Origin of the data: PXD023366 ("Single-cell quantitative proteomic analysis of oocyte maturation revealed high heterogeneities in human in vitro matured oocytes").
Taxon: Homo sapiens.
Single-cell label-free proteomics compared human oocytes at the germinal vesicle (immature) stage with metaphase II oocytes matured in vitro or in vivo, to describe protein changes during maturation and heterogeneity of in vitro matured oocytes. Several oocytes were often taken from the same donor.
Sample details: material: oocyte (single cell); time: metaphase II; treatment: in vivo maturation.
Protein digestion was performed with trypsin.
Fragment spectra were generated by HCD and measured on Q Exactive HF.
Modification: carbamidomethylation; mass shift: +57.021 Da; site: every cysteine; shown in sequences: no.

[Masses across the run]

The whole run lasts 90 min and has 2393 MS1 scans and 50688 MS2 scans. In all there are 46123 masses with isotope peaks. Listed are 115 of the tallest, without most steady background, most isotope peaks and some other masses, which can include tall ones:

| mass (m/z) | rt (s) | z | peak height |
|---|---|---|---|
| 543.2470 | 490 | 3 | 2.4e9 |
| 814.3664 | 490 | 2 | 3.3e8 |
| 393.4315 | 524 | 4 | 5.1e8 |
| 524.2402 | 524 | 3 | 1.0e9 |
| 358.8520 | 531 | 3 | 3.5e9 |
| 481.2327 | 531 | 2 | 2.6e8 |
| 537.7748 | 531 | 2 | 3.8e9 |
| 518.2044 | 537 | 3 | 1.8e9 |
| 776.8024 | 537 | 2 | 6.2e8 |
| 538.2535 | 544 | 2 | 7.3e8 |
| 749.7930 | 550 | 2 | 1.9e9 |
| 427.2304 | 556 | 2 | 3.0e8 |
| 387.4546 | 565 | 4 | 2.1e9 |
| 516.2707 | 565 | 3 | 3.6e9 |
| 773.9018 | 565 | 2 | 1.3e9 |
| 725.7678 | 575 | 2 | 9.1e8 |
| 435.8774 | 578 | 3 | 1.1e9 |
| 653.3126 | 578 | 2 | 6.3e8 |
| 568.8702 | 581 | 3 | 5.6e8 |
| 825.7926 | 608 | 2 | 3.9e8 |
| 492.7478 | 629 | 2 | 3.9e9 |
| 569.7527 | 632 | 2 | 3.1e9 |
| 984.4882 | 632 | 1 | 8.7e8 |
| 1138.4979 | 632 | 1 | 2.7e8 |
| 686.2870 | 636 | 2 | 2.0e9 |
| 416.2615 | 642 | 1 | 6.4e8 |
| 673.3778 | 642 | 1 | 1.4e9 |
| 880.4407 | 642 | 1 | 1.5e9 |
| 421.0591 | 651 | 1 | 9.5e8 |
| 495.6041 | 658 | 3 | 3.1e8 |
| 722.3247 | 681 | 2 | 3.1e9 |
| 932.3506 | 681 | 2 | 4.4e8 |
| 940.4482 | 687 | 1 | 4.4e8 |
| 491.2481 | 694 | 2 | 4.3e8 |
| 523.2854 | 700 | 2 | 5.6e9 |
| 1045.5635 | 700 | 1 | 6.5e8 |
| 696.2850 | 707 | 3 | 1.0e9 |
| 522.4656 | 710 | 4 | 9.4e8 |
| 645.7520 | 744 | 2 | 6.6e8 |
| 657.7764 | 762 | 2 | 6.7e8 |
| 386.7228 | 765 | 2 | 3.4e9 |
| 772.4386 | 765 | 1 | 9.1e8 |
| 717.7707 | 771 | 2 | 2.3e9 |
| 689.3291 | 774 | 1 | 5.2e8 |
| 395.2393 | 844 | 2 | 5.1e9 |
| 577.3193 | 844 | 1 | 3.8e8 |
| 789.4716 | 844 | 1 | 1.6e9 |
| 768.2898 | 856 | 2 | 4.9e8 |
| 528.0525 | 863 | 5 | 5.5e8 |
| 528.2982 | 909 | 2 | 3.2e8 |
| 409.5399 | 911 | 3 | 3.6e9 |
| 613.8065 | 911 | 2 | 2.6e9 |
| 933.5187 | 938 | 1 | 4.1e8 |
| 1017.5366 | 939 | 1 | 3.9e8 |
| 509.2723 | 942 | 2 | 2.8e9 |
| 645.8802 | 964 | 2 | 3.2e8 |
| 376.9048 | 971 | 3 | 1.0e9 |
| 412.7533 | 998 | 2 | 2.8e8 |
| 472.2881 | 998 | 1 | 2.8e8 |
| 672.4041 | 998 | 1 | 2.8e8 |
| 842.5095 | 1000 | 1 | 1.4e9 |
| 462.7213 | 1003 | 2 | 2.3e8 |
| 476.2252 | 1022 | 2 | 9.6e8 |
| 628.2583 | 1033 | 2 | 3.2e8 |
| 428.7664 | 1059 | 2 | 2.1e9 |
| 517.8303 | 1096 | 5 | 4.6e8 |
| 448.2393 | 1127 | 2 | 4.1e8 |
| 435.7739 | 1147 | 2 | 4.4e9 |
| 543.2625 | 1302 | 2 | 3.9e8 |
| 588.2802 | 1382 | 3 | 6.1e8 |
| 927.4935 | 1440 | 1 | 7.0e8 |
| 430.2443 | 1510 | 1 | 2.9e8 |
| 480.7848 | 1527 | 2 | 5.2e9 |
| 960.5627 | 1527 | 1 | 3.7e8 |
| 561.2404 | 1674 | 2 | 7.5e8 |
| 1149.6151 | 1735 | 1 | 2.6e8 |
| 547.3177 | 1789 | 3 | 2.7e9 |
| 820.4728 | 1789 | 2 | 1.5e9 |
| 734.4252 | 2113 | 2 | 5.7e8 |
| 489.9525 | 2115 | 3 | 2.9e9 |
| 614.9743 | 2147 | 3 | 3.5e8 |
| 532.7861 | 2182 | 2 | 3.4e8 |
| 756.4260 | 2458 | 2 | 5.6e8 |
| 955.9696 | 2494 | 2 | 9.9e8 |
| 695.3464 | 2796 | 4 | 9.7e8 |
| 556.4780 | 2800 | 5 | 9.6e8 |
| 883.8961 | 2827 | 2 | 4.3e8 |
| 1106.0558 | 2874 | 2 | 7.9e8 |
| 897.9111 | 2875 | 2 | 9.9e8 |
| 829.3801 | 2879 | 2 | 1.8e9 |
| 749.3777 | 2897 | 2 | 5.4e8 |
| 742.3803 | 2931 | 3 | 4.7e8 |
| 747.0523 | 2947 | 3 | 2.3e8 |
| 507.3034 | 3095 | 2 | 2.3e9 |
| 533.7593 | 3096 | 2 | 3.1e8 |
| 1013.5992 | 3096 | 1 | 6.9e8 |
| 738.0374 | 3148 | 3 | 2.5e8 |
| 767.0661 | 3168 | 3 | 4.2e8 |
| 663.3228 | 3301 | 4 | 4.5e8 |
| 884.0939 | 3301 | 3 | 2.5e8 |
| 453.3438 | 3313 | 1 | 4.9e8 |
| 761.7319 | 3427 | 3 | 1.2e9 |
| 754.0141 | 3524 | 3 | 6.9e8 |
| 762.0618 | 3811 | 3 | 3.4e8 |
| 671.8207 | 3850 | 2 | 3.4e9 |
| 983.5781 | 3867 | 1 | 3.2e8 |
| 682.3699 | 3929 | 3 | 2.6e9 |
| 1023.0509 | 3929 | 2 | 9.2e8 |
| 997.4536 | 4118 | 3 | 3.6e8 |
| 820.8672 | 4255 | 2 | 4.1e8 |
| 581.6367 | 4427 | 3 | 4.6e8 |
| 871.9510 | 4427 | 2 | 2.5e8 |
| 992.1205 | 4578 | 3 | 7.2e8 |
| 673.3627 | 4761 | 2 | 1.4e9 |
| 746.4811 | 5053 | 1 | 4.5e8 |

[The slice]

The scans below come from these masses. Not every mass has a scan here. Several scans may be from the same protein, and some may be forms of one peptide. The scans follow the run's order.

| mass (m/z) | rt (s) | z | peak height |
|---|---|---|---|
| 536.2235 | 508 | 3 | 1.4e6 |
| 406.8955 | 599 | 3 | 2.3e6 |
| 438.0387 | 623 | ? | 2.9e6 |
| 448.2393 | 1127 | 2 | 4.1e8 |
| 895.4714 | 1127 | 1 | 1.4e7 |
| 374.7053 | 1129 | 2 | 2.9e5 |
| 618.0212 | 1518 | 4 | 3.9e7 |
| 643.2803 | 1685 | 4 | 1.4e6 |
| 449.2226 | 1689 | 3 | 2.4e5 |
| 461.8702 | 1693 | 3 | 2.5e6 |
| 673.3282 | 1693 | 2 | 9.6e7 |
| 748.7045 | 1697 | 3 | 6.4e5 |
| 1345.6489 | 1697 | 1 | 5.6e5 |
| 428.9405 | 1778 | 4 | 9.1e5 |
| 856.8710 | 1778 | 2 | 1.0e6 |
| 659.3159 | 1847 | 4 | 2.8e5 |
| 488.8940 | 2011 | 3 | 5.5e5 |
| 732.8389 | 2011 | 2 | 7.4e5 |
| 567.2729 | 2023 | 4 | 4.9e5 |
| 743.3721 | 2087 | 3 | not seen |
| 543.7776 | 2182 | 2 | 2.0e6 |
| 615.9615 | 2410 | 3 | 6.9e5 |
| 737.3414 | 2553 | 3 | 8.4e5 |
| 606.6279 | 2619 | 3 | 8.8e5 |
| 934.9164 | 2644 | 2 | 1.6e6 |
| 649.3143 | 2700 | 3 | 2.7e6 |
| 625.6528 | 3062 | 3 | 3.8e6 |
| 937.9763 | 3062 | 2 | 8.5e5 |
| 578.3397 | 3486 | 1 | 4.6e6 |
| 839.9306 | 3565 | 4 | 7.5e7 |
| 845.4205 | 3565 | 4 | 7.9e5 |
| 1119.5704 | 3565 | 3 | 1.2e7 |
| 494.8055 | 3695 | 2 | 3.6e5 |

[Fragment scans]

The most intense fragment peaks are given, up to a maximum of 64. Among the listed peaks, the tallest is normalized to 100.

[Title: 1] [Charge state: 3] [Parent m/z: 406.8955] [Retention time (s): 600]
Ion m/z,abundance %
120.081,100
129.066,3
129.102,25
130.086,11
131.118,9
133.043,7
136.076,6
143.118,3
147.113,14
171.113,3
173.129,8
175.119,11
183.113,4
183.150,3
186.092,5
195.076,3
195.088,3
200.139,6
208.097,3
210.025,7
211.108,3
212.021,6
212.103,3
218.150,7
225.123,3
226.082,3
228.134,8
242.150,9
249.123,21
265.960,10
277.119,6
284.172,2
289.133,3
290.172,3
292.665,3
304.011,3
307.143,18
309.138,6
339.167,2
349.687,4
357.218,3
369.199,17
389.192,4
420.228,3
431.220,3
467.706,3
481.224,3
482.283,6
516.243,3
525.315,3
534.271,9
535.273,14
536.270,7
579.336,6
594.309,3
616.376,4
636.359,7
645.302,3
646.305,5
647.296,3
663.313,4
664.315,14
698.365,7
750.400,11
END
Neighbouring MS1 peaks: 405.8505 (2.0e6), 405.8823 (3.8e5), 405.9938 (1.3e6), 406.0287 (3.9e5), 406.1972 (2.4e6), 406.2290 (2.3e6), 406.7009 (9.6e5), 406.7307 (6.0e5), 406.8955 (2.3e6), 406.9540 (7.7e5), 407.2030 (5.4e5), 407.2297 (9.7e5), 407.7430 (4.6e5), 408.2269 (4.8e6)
Top hit: LQVQNGPIGHR
Certainty: near certain, 99%
Source protein: Synaptojanin-2-binding protein (SYNJ2BP, P57105)
Annotated peaks:
175.119	y1 +R
369.199	y3 +GH
482.283	y4 +I
579.336	y5 +P
290.172	y5^2
636.359	y6 +G
750.400	y7 +N
242.150	b2 +LQ
431.220	y8-NH3^2
225.123	b2-NH3

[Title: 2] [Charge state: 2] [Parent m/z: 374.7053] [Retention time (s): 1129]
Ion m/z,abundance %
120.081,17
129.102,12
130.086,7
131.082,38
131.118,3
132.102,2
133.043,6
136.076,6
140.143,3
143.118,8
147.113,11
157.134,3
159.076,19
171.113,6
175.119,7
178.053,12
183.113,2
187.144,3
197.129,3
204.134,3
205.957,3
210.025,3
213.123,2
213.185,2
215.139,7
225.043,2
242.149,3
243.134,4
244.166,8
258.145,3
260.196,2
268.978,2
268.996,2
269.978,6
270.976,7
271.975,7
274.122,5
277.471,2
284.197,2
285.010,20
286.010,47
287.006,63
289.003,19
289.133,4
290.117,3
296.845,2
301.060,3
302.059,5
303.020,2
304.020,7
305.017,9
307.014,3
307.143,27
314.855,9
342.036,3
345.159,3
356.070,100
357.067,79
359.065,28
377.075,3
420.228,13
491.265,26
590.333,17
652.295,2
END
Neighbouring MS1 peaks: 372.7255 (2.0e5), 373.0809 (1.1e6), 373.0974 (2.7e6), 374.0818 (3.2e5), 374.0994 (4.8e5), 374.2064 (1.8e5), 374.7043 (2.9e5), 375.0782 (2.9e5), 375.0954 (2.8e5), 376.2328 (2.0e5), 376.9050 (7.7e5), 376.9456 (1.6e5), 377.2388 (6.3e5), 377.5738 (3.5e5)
Top hit: SAVALCK
Certainty: near certain, 98%
Source protein: Ubiquitin carboxyl-terminal hydrolase isozyme L1 (UCHL1, P09936)
Annotated peaks:
147.113	y1 +K
307.143	y2 +C
420.228	y3 +L
491.265	y4 +A
590.333	y5 +V
159.076	b2 +SA
258.145	b3 +V
129.102	y1-H2O
130.086	y1-NH3
289.133	y2-H2O
290.117	y2-NH3
131.082	a2
242.149	int. AVA
284.197	int. VAL
345.159	int. ALC
133.043	imm C(cam)

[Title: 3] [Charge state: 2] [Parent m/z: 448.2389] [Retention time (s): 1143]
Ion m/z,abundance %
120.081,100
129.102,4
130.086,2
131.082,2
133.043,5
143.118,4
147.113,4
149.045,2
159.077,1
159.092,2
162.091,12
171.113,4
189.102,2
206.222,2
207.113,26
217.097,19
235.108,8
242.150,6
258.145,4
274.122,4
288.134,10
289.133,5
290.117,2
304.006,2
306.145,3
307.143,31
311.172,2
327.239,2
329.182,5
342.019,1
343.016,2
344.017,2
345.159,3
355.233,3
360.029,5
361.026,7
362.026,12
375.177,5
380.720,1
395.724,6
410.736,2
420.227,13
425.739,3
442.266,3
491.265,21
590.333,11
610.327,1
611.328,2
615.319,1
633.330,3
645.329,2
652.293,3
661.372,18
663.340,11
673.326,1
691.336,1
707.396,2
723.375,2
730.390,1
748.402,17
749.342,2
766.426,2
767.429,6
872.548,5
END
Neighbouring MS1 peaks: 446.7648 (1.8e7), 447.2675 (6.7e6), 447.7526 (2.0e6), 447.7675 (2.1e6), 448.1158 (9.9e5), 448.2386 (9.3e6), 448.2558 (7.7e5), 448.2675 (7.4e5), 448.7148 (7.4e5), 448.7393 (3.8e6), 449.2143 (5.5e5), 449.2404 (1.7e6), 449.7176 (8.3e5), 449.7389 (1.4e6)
Compared with scan 2, the neutral mass is about 147.07 Da heavier. The peaks in common include that scan's y1, y2, y3, y4 and y5. Moved by the same mass: that scan's b2 to 306.145 (b3 here).
Top hit: FSAVALCK
Certainty: near certain, 99%
Source protein: Ubiquitin carboxyl-terminal hydrolase isozyme L1 (UCHL1, P09936)
Annotated peaks:
147.113	y1 +K
307.143	y2 +C
420.227	y3 +L
491.265	y4 +A
590.333	y5 +V
661.372	y6 +A
748.402	y7 +S
235.108	b2 +FS
306.145	b3 +A
129.102	y1-H2O
130.086	y1-NH3
289.133	y2-H2O
290.117	y2-NH3
730.390	y7-H2O
217.097	b2-H2O
288.134	b3-H2O
207.113	a2
131.082	int. SA-CO
143.118	int. AV-CO
159.077	int. SA
171.113	int. AV
242.150	int. AVA
258.145	int. SAV
274.122	int. LC
329.182	int. SAVA
345.159	int. ALC
355.233	int. AVAL
120.081	imm F
133.043	imm C(cam)

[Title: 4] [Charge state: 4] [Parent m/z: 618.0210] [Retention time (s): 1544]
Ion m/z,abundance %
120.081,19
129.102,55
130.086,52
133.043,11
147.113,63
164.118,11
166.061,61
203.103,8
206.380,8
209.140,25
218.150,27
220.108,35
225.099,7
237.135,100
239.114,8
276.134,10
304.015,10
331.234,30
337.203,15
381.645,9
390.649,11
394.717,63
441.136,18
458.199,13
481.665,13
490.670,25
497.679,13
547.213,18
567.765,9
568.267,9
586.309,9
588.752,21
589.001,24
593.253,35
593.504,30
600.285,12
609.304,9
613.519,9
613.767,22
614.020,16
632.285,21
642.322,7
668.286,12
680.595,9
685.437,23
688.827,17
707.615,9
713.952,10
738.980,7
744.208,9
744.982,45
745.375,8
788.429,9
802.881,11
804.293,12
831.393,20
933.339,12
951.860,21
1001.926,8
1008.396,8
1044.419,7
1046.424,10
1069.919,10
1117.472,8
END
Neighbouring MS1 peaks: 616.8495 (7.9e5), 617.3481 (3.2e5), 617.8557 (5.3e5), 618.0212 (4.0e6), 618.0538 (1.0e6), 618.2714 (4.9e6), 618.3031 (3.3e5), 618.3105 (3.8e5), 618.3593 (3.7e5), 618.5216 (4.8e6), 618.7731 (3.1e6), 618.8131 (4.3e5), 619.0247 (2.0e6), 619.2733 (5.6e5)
Top hit: YVHPLTEEAIEEMERDGLER plus an iron(III) ion in place of three protons (+52.911 Da), site not determined
Certainty: toss-up, 40%
Source protein: Ferrochelatase, mitochondrial (FECH, P22830), if the peptide is right
Annotated peaks:
567.765	y9^2
632.285	y10^2 +E
688.827	y11^2 +I
547.213	b9^2
613.519	precursor-H2O^4
613.767	precursor-NH3^4
568.267	y9^2 isotope
614.020	precursor-NH3^4 isotope

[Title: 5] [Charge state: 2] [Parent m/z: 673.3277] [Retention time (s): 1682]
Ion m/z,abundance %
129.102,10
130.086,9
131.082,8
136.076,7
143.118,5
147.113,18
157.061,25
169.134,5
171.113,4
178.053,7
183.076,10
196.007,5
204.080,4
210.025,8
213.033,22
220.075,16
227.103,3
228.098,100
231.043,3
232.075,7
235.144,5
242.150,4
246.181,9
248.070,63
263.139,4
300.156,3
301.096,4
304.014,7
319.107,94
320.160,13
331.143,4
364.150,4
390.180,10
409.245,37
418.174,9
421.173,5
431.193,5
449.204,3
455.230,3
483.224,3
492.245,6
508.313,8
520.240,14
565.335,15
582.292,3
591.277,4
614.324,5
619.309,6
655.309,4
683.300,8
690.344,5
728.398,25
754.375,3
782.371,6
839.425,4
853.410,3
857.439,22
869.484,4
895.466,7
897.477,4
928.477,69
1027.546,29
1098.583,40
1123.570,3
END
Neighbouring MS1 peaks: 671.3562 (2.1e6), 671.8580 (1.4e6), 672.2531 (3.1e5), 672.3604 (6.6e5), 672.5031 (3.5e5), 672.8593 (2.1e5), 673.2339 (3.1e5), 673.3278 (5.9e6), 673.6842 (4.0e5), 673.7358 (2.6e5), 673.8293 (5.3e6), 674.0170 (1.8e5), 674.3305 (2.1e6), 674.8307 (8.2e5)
Top hit: SCAVAEYGVYVK
Certainty: near certain, 99%
Source protein: Haptoglobin (HP, P00738) (or a close relative)
Annotated peaks:
147.113	y1 +K
246.181	y2 +V
409.245	y3 +Y
508.313	y4 +V
565.335	y5 +G
728.398	y6 +Y
857.439	y7 +E
928.477	y8 +A
1027.546	y9 +V
1098.583	y10 +A
248.070	b2 +SC
319.107	b3 +A
418.174	b4 +V
129.102	y1-H2O
130.086	y1-NH3
839.425	y7-H2O
301.096	b3-H2O
220.075	a2
390.180	a4
143.118	int. AV-CO
171.113	int. AV
204.080	int. CA-CO
232.075	int. CA
235.144	int. VY-CO
242.150	int. AVA
263.139	int. VY
300.156	int. VAE
320.160	int. YGV
331.143	int. CAV
364.150	int. AEY
421.173	int. AEYG
449.204	int. EYGV
483.224	int. YGVY
136.076	imm Y

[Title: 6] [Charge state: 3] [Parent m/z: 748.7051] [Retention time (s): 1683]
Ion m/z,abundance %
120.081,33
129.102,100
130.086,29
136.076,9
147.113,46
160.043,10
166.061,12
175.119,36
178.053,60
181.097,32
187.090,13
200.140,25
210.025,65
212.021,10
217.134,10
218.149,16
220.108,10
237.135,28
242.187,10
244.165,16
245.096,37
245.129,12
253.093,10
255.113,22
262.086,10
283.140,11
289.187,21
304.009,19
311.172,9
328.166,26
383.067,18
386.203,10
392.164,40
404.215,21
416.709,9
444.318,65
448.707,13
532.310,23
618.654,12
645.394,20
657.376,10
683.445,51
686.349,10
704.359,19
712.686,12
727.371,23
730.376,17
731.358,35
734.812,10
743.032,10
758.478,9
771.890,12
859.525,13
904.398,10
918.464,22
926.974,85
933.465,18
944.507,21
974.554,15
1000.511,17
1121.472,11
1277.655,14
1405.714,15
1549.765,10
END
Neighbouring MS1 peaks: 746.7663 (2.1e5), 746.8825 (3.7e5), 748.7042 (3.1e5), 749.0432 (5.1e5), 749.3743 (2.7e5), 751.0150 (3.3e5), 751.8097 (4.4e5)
Top hit: M(+15.99)PFPVNHGASSEDTLLKDAAK
Certainty: near certain, 99%
Source protein: Ubiquitin carboxyl-terminal hydrolase isozyme L1 (UCHL1, P09936)
Annotated peaks:
147.113	y1 +K
218.149	y2 +A
289.187	y3 +A
404.215	y4 +D
532.310	y5 +K
645.394	y6 +L
758.478	y7 +L
859.525	y8 +T
974.554	y9 +D
1277.655	y12 +SSE
1405.714	y14 +GA
771.890	y15^2 +H
926.974	y18^2 +PVN
1000.511	y19^2 +F
245.096	b2 +M(+15.99)P
392.164	b3 +F
448.707	b8^2
129.102	y1-H2O
130.086	y1-NH3
200.140	y2-H2O
386.203	y4-H2O
918.464	y18-NH3^2
181.097	b2-CH4SO
328.166	b3-CH4SO
734.812	b14-H2O^2
727.371	precursor-CH4SO^3
743.032	precursor-NH3^3
311.172	int. PVN
120.081	imm F

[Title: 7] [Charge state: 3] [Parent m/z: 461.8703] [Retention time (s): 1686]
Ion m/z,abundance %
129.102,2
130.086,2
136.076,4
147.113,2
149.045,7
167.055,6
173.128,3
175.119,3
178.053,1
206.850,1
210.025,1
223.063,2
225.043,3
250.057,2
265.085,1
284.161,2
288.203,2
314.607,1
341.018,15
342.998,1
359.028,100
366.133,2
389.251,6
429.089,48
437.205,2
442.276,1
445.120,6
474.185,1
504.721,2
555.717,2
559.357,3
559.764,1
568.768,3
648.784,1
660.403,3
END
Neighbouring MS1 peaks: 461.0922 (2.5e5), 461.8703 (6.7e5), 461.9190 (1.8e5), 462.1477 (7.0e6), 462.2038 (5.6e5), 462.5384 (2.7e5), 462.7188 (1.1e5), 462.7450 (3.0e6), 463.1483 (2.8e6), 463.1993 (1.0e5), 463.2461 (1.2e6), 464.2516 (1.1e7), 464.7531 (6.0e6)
Top hit: SCAVAEYGVYVK with a calcium ion in place of two protons (+37.947 Da) (unlocalised)
Certainty: toss-up, 40%
Source protein: Haptoglobin (HP, P00738) (or a close relative), if the peptide is right
Annotated peaks:
147.113	y1 +K
568.768	y10^2
648.784	y11^2 +C
129.102	y1-H2O
130.086	y1-NH3
559.764	y10-H2O^2
136.076	imm Y

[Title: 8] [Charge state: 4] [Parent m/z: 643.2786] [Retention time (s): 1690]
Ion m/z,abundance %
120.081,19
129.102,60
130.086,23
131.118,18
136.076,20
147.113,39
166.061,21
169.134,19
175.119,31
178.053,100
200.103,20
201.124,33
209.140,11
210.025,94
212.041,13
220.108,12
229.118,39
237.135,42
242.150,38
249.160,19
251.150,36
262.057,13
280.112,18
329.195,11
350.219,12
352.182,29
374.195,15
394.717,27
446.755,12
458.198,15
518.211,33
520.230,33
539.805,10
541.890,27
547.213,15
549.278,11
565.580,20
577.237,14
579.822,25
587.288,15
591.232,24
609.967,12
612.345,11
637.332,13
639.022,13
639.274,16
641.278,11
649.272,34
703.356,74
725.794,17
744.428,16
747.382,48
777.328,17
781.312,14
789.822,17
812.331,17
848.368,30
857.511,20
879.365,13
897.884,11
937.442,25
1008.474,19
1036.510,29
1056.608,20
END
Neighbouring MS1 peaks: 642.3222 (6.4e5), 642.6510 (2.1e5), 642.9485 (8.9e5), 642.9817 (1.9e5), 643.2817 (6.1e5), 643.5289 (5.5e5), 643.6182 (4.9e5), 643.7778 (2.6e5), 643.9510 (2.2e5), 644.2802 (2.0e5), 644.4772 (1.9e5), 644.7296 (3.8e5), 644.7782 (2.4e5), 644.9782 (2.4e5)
Top hit: CFEKNEAIQAAHDAVAQEGQCR + a calcium ion in place of two protons (+37.947 Da) (site open)
Certainty: toss-up, 40%
Source protein: Ubiquitin carboxyl-terminal hydrolase isozyme L1 (UCHL1, P09936), if the peptide is right
Annotated peaks:
175.119	y1 +R
520.230	y4 +GQC
649.272	y5 +E
777.328	y6 +Q
848.368	y7 +A
725.794	y13^2
789.822	y14^2 +Q
879.365	b7
518.211	b13^3
812.331	b14^2 +A
541.890	b14^3
641.278	b17^3 +VAQ
781.312	y14-NH3^2
280.112	a2
639.022	precursor-NH3^4
242.150	int. AVA
120.081	imm F
639.274	precursor-NH3^4 isotope

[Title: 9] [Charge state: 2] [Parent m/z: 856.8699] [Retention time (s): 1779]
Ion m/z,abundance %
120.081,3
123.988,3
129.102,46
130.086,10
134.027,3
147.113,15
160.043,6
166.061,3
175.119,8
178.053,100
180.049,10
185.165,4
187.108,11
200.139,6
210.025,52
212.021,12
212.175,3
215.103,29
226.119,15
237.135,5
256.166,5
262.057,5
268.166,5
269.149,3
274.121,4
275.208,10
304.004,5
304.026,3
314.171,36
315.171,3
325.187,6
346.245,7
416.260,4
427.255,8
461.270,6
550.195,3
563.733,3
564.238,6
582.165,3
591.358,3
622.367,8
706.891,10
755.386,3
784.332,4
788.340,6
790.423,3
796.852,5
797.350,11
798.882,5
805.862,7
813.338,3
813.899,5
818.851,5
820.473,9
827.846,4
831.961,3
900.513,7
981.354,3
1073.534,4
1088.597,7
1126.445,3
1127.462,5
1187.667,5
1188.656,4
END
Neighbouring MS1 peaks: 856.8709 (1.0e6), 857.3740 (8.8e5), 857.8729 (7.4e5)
Top hit: DVVICPDASLEDAKK with an iron(III) ion in place of three protons (+52.911 Da) (unlocalised)
Certainty: very likely, 90%
Source protein: Parkinson disease protein 7 (PARK7, Q99497)
Annotated peaks:
147.113	y1 +K
275.208	y2 +K
346.245	y3 +A
461.270	y4 +D
790.423	y7 +SLE
563.733	y10^2 +PD(+52.91)A
215.103	b2 +DV
314.171	b3 +V
427.255	b4 +I
129.102	y1-H2O
130.086	y1-NH3
187.108	a2

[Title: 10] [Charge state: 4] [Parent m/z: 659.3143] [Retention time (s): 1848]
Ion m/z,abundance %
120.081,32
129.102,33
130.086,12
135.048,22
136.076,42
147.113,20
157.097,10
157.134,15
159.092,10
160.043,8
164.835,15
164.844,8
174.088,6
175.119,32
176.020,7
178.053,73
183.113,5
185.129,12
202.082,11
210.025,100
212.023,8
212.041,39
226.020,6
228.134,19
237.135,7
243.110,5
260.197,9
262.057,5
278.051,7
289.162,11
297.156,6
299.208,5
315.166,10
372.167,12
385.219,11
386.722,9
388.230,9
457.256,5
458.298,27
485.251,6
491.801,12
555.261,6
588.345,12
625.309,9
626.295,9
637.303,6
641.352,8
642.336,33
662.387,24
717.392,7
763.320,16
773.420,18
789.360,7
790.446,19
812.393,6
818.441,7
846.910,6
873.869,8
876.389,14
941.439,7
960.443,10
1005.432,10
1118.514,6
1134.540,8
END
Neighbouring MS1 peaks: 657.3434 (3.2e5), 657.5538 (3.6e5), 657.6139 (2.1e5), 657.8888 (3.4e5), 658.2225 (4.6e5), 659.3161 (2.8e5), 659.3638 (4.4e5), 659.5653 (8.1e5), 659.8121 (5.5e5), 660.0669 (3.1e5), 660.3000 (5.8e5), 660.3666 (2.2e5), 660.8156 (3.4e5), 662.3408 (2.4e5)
Top hit: VGAVDADKHHSLGGQYGVQGFPTIK and an iron(III) ion in place of three protons (+52.911 Da), position not fixed by the fragments
Certainty: toss-up, 40%
Source protein: Protein disulfide-isomerase A6 (PDIA6, Q15084), if the peptide is right
Annotated peaks:
147.113	y1 +K
260.197	y2 +I
458.298	y4 +PT
662.387	y6 +GF
790.446	y7 +Q
157.097	b2 +VG
228.134	b3 +A
763.320	b15^2
130.086	y1-NH3
588.345	y5-NH3
773.420	y7-NH3
386.722	y7-H2O^2
129.102	a2
243.110	int. GGQ
315.166	int. ADK
120.081	imm F
136.076	imm Y

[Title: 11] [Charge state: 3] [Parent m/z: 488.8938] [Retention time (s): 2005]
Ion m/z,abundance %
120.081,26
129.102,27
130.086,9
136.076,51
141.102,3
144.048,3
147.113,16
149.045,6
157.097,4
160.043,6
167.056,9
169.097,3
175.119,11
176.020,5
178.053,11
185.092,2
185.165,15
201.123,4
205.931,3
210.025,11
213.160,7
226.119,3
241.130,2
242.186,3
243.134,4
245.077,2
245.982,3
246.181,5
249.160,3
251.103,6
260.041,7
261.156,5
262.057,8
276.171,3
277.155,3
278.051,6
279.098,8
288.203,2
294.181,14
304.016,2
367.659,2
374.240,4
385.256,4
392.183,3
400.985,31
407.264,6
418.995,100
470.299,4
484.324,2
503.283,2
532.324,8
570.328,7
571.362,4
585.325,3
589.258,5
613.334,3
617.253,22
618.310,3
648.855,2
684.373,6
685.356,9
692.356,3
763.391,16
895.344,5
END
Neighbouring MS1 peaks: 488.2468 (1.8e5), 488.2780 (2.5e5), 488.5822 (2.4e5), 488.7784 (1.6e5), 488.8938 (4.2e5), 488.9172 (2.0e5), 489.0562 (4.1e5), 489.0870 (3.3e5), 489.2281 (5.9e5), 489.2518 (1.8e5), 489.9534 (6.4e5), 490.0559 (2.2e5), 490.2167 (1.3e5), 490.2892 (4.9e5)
Top hit: TRDDEYDYLFK
Certainty: near certain, 99%
Source protein: Ras-related protein Rab-11B (RAB11B, Q15907) (or a close relative)
Annotated peaks:
147.113	y1 +K
294.181	y2 +F
407.264	y3 +L
570.328	y4 +Y
685.356	y5 +D
617.253	b5
895.344	b7 +YD
129.102	y1-H2O
130.086	y1-NH3
276.171	y2-H2O
277.155	y2-NH3
241.130	b2-NH3
589.258	a5
392.183	int. DYL
120.081	imm F
136.076	imm Y

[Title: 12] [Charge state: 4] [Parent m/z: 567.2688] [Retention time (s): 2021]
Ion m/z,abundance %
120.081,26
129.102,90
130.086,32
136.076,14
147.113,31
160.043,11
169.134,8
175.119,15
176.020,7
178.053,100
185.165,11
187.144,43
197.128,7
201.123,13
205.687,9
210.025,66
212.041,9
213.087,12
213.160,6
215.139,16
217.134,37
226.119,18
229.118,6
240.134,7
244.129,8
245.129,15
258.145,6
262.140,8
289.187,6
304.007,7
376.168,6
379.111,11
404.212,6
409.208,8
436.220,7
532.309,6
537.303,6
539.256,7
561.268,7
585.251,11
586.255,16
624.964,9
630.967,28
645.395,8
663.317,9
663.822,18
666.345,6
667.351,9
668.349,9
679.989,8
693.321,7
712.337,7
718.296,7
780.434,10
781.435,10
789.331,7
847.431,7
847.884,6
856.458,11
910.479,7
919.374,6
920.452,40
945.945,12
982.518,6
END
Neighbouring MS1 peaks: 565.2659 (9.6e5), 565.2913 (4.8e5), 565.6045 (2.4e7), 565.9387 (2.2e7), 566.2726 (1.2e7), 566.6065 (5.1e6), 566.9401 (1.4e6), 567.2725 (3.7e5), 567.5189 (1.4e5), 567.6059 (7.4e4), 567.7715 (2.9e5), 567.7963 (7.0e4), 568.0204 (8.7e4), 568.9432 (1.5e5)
Top hit: MPFPVNHGASSEDTLLKDAAK with a calcium ion in place of two protons (+37.947 Da); the site is not settled
Certainty: toss-up, 40%
Source protein: Ubiquitin carboxyl-terminal hydrolase isozyme L1 (UCHL1, P09936), if the peptide is right
Annotated peaks:
147.113	y1 +K
289.187	y3 +AA
404.212	y4 +D
532.309	y5 +K
645.395	y6 +L
847.884	y16^2
945.945	y18^2 +PV
630.967	y18^3
679.989	y19^3 +F
712.337	y20^3 +P
376.168	b3 +MPF
129.102	y1-H2O
130.086	y1-NH3
201.123	y2-NH3
258.145	y5-NH3^2
120.081	imm F

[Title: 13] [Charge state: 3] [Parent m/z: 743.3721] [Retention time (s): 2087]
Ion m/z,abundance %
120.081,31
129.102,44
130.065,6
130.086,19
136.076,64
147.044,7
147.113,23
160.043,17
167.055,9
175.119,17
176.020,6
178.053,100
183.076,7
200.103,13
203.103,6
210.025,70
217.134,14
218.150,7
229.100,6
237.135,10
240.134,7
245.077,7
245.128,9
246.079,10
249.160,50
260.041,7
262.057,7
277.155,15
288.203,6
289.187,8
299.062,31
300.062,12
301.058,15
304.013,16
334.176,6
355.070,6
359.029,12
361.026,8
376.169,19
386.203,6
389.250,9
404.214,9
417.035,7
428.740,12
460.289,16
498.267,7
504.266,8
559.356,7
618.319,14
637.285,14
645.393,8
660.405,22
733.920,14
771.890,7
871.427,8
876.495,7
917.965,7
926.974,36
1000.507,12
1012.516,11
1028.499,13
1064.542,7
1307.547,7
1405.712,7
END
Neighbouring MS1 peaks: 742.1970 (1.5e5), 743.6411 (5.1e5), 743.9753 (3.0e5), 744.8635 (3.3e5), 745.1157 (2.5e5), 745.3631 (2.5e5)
Compared with scan 6, the neutral mass is about 16.00 Da lighter. Recurring here: scan 6's y2, y3, y4, y6, y14, y15^2, y18^2 and y19^2. Moved by the same mass: scan 6's b2 to 229.100, b3 to 376.169.
Top hit: MPFPVNHGASSEDTLLKDAAK
Certainty: very likely, 90%
Source protein: Ubiquitin carboxyl-terminal hydrolase isozyme L1 (UCHL1, P09936)
Annotated peaks:
147.113	y1 +K
218.150	y2 +A
289.187	y3 +A
404.214	y4 +D
645.393	y6 +LK
1405.712	y14
771.890	y15^2 +H
926.974	y18^2 +PVN
618.319	y18^3
1000.507	y19^2 +F
229.100	b2 +MP
376.169	b3 +F
129.102	y1-H2O
130.086	y1-NH3
386.203	y4-H2O
917.965	y18-H2O^2
120.081	imm F

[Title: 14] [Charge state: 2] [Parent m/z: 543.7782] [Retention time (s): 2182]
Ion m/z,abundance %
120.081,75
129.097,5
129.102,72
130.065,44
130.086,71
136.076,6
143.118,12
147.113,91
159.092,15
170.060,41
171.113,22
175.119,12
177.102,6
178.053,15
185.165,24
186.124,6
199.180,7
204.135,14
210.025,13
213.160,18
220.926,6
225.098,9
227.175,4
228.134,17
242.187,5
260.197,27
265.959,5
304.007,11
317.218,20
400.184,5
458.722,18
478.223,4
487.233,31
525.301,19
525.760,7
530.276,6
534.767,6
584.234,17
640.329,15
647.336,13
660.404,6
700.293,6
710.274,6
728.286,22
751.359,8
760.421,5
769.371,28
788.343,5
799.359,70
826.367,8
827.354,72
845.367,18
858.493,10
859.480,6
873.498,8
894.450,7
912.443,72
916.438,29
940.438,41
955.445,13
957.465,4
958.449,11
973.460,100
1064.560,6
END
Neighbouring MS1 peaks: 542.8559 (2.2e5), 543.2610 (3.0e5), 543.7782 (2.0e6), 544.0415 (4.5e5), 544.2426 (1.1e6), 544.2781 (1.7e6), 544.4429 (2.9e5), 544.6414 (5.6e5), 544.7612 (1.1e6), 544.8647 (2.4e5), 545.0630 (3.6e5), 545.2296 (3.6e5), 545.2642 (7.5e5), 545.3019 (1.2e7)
Top hit: LGFEDGSVLK with a sodium ion in place of a proton (+21.982 Da); the site is not settled
Certainty: very likely, 90%
Source protein: Ubiquitin carboxyl-terminal hydrolase isozyme L1 (UCHL1, P09936)
Annotated peaks:
147.113	y1 +K
260.197	y2 +L
769.371	y7
916.438	y8 +F
458.722	y8^2
973.460	y9 +G
487.233	y9^2
171.113	b2 +LG
584.234	b5 +FE(+21.98)D
728.286	b7 +GS
827.354	b8 +V
940.438	b9 +L
129.102	y1-H2O
130.086	y1-NH3
242.187	y2-H2O
751.359	y7-H2O
955.445	y9-H2O
478.223	y9-H2O^2
710.274	b7-H2O
143.118	a2
700.293	a7
799.359	a8
912.443	a9
534.767	precursor-H2O^2
185.165	int. VL-CO
213.160	int. VL
120.081	imm F

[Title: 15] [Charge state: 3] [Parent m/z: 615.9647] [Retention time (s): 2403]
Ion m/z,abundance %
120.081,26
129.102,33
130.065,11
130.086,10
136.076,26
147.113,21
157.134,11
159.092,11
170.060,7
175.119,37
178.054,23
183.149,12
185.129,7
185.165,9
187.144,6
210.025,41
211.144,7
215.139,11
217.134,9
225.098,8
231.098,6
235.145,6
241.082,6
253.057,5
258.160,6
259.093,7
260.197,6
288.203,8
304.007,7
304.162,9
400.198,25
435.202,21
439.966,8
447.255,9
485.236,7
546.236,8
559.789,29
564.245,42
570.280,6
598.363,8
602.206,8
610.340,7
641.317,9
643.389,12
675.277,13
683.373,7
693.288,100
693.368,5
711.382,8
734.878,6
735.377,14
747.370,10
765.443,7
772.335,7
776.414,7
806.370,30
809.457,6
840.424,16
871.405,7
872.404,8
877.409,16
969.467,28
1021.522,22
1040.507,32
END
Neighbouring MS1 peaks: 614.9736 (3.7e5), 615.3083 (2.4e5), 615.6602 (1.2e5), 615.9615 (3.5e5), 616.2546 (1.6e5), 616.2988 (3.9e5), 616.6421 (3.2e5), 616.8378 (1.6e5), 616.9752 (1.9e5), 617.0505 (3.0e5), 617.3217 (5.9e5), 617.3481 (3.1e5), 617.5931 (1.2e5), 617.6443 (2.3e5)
Top hit: YVHPLTEEAIEEMER
Certainty: near certain, 99%
Source protein: Ferrochelatase, mitochondrial (FECH, P22830)
Annotated peaks:
175.119	y1 +R
304.162	y2 +E
435.202	y3 +M
564.245	y4 +E
693.288	y5 +E
806.370	y6 +I
877.409	y7 +A
400.198	b3 +YVH
610.340	b5 +PL
711.382	b6 +T
840.424	b7 +E
969.467	b8 +E
485.236	b8^2
1040.507	b9 +A
546.236	y4-H2O
675.277	y5-H2O
693.368	b6-H2O
235.145	a2
157.134	int. AI-CO
183.149	int. PL-CO
185.129	int. AI
187.144	int. LT-CO
211.144	int. PL
215.139	int. LT
231.098	int. TE
241.082	int. EE-H2O
259.093	int. EE
570.280	int. PLTEE
641.317	int. PLTEEA
136.076	imm Y

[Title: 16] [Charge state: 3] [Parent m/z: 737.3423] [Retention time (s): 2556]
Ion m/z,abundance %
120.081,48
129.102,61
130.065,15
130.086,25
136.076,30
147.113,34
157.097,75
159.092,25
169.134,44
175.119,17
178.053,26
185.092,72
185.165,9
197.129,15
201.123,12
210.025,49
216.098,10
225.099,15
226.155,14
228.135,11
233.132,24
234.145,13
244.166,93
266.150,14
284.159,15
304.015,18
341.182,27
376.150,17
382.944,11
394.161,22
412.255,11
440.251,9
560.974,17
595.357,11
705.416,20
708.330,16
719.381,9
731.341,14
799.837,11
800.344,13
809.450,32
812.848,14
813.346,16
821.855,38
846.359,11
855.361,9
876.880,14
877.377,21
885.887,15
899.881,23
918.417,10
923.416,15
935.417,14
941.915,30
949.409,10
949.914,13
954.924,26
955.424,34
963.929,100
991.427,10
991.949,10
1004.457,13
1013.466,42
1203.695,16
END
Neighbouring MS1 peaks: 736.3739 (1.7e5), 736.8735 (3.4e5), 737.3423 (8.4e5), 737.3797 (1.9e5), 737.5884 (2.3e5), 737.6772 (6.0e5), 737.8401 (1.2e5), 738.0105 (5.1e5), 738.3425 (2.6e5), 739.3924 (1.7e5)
Top hit: SPVGVQPILNEHTFCAGMSK with a calcium ion in place of two protons (+37.947 Da) (unlocalised)
Certainty: toss-up, 40%
Source protein: Haptoglobin (HP, P00738), if the peptide is right
Annotated peaks:
147.113	y1 +K
234.145	y2 +S
800.344	y7
821.855	y14^2
885.887	y15^2 +Q
935.417	y16^2 +V
963.929	y17^2 +G
1013.466	y18^2 +V
708.330	y19^3 +P
185.092	b2 +SP
284.159	b3 +V
341.182	b4 +G
440.251	b5 +V
923.416	b17^2
129.102	y1-H2O
130.086	y1-NH3
812.848	y14-H2O^2
813.346	y14-NH3^2
876.880	y15-H2O^2
877.377	y15-NH3^2
954.924	y17-H2O^2
955.424	y17-NH3^2
1004.457	y18-H2O^2
266.150	b3-H2O
157.097	a2
412.255	a5
731.341	precursor-H2O^3
169.134	int. PV-CO
197.129	int. PV
228.135	int. VQ
120.081	imm F

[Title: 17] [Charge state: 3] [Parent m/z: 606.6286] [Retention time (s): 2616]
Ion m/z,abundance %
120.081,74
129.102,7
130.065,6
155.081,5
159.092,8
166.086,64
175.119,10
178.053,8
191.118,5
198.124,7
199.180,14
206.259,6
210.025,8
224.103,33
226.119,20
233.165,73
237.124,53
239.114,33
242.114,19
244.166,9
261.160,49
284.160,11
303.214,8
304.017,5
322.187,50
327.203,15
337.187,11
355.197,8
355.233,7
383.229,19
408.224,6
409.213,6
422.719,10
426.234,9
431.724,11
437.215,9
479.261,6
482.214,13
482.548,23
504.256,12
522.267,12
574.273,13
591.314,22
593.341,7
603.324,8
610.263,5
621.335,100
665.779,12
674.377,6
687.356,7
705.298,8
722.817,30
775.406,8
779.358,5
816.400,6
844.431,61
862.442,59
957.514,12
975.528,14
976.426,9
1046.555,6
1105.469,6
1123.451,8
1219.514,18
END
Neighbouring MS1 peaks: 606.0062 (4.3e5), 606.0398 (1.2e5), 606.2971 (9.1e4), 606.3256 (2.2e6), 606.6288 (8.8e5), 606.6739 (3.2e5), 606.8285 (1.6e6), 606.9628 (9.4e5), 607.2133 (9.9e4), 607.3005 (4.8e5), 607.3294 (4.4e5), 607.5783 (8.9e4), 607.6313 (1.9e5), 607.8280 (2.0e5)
Top hit: FLLPQNECELHDFR
Certainty: near certain, 99%
Source protein: Growth/differentiation factor 9 (GDF9, O60383)
Annotated peaks:
175.119	y1 +R
322.187	y2 +F
437.215	y3 +D
574.273	y4 +H
687.356	y5 +L
816.400	y6 +E
976.426	y7 +C
1105.469	y8 +E
1219.514	y9 +N
610.263	y9^2
722.817	y11^2 +PQ
482.214	y11^3
779.358	y12^2 +L
261.160	b2 +FL
665.779	y10-NH3^2
233.165	a2
120.081	imm F

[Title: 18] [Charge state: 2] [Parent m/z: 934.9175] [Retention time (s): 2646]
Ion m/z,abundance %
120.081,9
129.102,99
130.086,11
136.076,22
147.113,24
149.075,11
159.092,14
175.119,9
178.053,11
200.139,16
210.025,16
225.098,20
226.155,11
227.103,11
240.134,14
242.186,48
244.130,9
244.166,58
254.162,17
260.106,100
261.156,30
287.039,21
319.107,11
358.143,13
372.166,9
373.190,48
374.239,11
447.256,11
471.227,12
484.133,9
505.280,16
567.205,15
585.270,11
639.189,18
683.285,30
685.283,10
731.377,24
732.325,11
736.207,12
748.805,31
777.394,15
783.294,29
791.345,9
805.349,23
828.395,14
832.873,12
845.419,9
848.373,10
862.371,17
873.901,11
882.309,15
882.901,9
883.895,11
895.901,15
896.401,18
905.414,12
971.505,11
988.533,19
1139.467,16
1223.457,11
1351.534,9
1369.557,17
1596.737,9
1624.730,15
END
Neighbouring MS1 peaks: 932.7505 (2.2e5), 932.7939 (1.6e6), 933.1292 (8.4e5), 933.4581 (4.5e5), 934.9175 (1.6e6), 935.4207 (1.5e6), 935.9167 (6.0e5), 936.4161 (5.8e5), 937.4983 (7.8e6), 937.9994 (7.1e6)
Top hit: MQLKPMEINPEMLNK and an iron(III) ion in place of three protons (+52.911 Da), position not fixed by the fragments
Certainty: very likely, 90%
Source protein: Ubiquitin carboxyl-terminal hydrolase isozyme L1 (UCHL1, P09936)
Annotated peaks:
147.113	y1 +K
261.156	y2 +N
374.239	y3 +L
505.280	y4 +M
260.106	b2 +MQ
373.190	b3 +L
971.505	b8
129.102	y1-H2O
130.086	y1-NH3
244.130	y2-NH3
1351.534	y11-NH3
358.143	int. PME
471.227	int. PMEI
585.270	int. PMEIN

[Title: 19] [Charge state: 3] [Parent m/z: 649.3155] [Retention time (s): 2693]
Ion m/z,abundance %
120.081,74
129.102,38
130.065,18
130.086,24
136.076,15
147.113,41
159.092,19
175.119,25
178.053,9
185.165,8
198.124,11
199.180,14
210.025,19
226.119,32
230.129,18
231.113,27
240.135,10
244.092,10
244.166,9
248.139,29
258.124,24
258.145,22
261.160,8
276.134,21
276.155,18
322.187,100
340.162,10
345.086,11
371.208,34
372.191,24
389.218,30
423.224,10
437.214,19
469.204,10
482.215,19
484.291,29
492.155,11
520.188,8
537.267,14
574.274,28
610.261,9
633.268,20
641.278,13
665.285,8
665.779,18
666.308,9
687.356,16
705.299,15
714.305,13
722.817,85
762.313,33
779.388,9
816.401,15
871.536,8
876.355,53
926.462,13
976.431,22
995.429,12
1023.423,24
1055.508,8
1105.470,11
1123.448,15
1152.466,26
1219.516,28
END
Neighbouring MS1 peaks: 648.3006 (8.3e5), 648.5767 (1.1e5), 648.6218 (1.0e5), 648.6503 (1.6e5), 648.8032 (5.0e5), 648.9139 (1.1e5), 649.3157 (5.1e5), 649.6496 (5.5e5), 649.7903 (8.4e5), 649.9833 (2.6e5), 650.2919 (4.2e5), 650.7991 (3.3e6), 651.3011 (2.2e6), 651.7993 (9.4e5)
Relative to scan 17, this peptide measures about 128.06 Da heavier. The peaks in common include scan 17's y4, y5, y6, y7, y8, y9, y9^2 and y11^2. Moved by the same mass: that scan's b2 to 389.218 (b3 here).
Top hit: QFLLPQNECELHDFR
Certainty: near certain, 99%
Source protein: Growth/differentiation factor 9 (GDF9, O60383)
Annotated peaks:
175.119	y1 +R
322.187	y2 +F
437.214	y3 +D
574.274	y4 +H
687.356	y5 +L
816.401	y6 +E
976.431	y7 +C
1105.470	y8 +E
1219.516	y9 +N
610.261	y9^2
722.817	y11^2 +PQ
276.134	b2 +QF
389.218	b3 +L
665.285	y10-H2O^2
665.779	y10-NH3^2
714.305	y11-NH3^2
258.124	b2-H2O
371.208	b3-H2O
372.191	b3-NH3
484.291	b4-H2O
248.139	a2
198.124	int. PQ-CO
226.119	int. PQ
244.092	int. NE
261.160	int. FL
340.162	int. PQN
469.204	int. PQNE
120.081	imm F

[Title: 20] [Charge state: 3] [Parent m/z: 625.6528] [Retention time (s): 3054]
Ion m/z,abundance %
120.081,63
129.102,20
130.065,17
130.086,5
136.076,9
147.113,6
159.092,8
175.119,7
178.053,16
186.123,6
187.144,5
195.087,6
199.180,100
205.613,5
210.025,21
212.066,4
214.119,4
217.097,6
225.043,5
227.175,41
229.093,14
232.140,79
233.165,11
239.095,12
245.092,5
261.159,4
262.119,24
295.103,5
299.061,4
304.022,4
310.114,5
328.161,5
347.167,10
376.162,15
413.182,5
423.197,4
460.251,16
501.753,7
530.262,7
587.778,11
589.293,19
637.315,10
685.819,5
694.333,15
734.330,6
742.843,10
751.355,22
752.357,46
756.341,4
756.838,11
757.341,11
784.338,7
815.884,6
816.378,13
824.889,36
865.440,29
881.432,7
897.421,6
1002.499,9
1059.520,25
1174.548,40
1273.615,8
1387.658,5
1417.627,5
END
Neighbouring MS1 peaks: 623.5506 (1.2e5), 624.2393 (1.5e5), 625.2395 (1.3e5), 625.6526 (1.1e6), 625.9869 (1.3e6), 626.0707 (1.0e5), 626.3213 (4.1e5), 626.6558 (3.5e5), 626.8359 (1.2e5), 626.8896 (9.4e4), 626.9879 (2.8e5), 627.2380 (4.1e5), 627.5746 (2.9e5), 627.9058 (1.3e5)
Top hit: ILFNNVDGHLYELDGR
Certainty: near certain, 99%
Source protein: Ubiquitin carboxyl-terminal hydrolase isozyme L1 (UCHL1, P09936)
Annotated peaks:
175.119	y1 +R
232.140	y2 +G
347.167	y3 +D
460.251	y4 +L
589.293	y5 +E
752.357	y6 +Y
865.440	y7 +L
1002.499	y8 +H
501.753	y8^2
1059.520	y9 +G
530.262	y9^2
1174.548	y10 +D
587.778	y10^2
1273.615	y11 +V
637.315	y11^2
1387.658	y12 +N
694.333	y12^2
751.355	y13^2 +N
824.889	y14^2 +F
881.432	y15^2 +L
227.175	b2 +IL
685.819	y12-NH3^2
742.843	y13-NH3^2
815.884	y14-H2O^2
816.378	y14-NH3^2
199.180	a2
186.123	int. NV-CO
195.087	int. GH
214.119	int. NV
229.093	int. NN
233.165	int. LF-CO
261.159	int. LF
262.119	int. FN
310.114	int. DGH
328.161	int. NNV
376.162	int. FNN
423.197	int. DGHL
120.081	imm F
136.076	imm Y

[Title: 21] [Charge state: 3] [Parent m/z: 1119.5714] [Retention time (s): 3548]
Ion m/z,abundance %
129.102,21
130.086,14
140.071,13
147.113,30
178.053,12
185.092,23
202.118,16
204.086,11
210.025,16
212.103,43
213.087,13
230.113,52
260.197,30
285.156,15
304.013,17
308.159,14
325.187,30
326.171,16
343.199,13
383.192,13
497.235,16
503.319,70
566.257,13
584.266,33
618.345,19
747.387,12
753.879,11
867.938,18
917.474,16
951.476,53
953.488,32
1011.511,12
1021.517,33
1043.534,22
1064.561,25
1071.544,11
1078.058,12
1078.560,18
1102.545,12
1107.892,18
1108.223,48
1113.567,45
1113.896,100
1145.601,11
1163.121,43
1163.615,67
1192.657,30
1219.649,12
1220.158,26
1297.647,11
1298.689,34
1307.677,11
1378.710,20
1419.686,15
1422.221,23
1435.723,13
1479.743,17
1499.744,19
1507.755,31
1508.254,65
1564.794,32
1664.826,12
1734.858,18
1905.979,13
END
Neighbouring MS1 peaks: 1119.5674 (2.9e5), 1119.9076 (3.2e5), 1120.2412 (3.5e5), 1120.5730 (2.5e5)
Top hit: QTIGNSCGTIGLIHAVANNQDKLGFEDGSVLK
Certainty: near certain, 99%
Source protein: Ubiquitin carboxyl-terminal hydrolase isozyme L1 (UCHL1, P09936)
Annotated peaks:
147.113	y1 +K
260.197	y2 +L
503.319	y5 +GSV
618.345	y6 +D
747.387	y7 +E
951.476	y9 +GF
1064.561	y10 +L
1192.657	y11 +K
1307.677	y12 +D
1734.858	y16
867.938	y16^2
917.474	y17^2 +V
1021.517	y19^2 +HA
1078.058	y20^2 +I
1163.121	y22^2 +GL
1219.649	y23^2 +I
1298.689	y25^2 +GT
1378.710	y26^2 +C
1422.221	y27^2 +S
1507.755	y29^2 +GN
230.113	b2 +QT
343.199	b3 +I
129.102	y1-H2O
130.086	y1-NH3
212.103	b2-H2O
213.087	b2-NH3
325.187	b3-H2O
326.171	b3-NH3
383.192	b4-NH3
497.235	b5-NH3
584.266	b6-NH3
1297.647	b13-H2O
753.879	b15-NH3^2
202.118	a2
1113.567	precursor-H2O^3
1113.896	precursor-NH3^3
285.156	int. IGN
1078.560	y20^2 isotope
1163.615	y22^2 isotope
1220.158	y23^2 isotope
1508.254	y29^2 isotope

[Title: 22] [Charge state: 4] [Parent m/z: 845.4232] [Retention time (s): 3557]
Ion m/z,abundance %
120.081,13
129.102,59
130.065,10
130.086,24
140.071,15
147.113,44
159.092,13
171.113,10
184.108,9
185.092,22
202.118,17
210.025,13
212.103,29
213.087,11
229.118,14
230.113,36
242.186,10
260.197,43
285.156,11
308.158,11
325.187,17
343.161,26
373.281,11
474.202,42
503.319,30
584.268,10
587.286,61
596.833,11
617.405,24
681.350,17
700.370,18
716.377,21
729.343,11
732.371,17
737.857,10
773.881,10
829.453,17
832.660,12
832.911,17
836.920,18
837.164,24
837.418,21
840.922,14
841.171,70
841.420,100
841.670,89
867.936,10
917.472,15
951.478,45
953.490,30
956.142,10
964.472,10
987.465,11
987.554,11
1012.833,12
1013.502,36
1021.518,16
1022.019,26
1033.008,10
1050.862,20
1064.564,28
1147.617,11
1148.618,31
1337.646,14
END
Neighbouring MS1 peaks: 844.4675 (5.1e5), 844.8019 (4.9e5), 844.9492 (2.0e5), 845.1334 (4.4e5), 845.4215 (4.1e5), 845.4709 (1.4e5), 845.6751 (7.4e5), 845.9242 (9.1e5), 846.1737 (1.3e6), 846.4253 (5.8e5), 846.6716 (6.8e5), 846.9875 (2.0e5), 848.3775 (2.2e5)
Top hit: unassigned

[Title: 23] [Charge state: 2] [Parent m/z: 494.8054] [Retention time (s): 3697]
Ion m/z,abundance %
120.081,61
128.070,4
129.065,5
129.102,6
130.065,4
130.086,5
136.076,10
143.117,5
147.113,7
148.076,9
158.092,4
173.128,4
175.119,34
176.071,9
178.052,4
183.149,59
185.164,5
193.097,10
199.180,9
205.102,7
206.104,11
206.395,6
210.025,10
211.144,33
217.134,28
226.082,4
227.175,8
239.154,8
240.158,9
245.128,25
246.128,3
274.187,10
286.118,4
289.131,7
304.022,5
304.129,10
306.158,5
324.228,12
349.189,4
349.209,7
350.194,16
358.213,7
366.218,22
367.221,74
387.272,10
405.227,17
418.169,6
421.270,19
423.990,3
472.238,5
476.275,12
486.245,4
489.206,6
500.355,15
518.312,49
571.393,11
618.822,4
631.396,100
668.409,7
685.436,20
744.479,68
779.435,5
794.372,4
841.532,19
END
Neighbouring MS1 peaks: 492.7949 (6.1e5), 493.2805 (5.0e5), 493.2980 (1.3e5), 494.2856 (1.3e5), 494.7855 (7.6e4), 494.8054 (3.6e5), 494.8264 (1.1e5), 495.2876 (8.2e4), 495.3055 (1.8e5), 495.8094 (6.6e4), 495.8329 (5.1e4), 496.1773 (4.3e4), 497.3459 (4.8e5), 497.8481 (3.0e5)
Top hit: FPIILVMR
Certainty: near certain, 99%
Source protein: Oocyte-secreted protein 4A (OOSP4A, A0A2R8YFL7)
Annotated peaks:
175.119	y1 +R
306.158	y2 +M
405.227	y3 +V
518.312	y4 +L
631.396	y5 +I
744.479	y6 +I
841.532	y7 +P
421.270	y7^2
245.128	b2 +FP
358.213	b3 +I
158.092	y1-NH3
289.131	y2-NH3
217.134	a2
183.149	int. PI-CO
199.180	int. II-CO
211.144	int. PI
227.175	int. II
324.228	int. PII
120.081	imm F

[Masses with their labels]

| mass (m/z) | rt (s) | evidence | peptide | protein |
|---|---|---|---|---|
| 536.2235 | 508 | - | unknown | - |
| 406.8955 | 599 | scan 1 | LQVQNGPIGHR | SYNJ2BP |
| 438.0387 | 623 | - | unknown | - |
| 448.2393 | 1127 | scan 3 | FSAVALCK | UCHL1 |
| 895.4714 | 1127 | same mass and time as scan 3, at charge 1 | FSAVALCK | UCHL1 |
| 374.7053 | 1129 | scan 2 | SAVALCK | UCHL1 |
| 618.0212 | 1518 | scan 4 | YVHPLTEEAIEEMERDGLER and an iron(III) ion in place of three protons (+52.911 Da), position not fixed by the fragments (only a guess) | FECH, if the peptide is right |
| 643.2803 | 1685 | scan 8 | CFEKNEAIQAAHDAVAQEGQCR, carrying a calcium ion in place of two protons (+37.947 Da) at an undetermined site (only a guess) | UCHL1, if the peptide is right |
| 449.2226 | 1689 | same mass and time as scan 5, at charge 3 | SCAVAEYGVYVK | HP (or a close relative) |
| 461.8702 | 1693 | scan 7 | SCAVAEYGVYVK and a calcium ion in place of two protons (+37.947 Da), position not fixed by the fragments (only a guess) | HP (or a close relative), if the peptide is right |
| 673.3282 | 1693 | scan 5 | SCAVAEYGVYVK | HP (or a close relative) |
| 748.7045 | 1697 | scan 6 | M(+15.99)PFPVNHGASSEDTLLKDAAK | UCHL1 |
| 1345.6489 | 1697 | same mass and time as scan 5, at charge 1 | SCAVAEYGVYVK | HP (or a close relative) |
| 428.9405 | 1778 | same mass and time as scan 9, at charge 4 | DVVICPDASLEDAKK + an iron(III) ion in place of three protons (+52.911 Da) (site open) | PARK7 |
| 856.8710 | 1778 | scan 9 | DVVICPDASLEDAKK plus an iron(III) ion in place of three protons (+52.911 Da), site not determined | PARK7 |
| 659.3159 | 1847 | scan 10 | VGAVDADKHHSLGGQYGVQGFPTIK with an iron(III) ion in place of three protons (+52.911 Da) (unlocalised) (only a guess) | PDIA6, if the peptide is right |
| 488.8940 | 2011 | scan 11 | TRDDEYDYLFK | RAB11B (or a close relative) |
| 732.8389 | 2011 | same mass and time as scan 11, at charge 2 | TRDDEYDYLFK | RAB11B (or a close relative) |
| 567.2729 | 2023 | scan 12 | MPFPVNHGASSEDTLLKDAAK, carrying a calcium ion in place of two protons (+37.947 Da) at an undetermined site (only a guess) | UCHL1, if the peptide is right |
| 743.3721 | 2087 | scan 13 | MPFPVNHGASSEDTLLKDAAK | UCHL1 |
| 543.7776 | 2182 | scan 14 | LGFEDGSVLK and a sodium ion in place of a proton (+21.982 Da), position not fixed by the fragments | UCHL1 |
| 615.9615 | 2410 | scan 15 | YVHPLTEEAIEEMER | FECH |
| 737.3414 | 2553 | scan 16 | SPVGVQPILNEHTFCAGMSK and a calcium ion in place of two protons (+37.947 Da), position not fixed by the fragments (only a guess) | HP, if the peptide is right |
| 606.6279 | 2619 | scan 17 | FLLPQNECELHDFR | GDF9 |
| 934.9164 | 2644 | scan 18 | MQLKPMEINPEMLNK with an iron(III) ion in place of three protons (+52.911 Da); the site is not settled | UCHL1 |
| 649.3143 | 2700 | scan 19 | QFLLPQNECELHDFR | GDF9 |
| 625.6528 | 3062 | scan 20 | ILFNNVDGHLYELDGR | UCHL1 |
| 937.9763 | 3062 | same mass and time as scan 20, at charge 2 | ILFNNVDGHLYELDGR | UCHL1 |
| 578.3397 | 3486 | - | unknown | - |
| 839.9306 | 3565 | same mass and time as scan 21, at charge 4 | QTIGNSCGTIGLIHAVANNQDKLGFEDGSVLK | UCHL1 |
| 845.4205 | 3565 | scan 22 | unknown | - |
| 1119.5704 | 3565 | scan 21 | QTIGNSCGTIGLIHAVANNQDKLGFEDGSVLK | UCHL1 |
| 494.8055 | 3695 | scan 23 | FPIILVMR | OOSP4A |

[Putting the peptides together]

- Scans 2, 3, 6, 13, 14, 18, 20 and 21: 7 peptides of Ubiquitin carboxyl-terminal hydrolase isozyme L1 (UCHL1, P09936). These scans cover residues 1-15, 84-115, 163-199 and 214-221 of its 223 residues. Scans 8 and 12 may belong here too.
- Scans 17 and 19: 2 peptides of Growth/differentiation factor 9 (GDF9, O60383). These scans cover residues 345-359 of its 454 residues.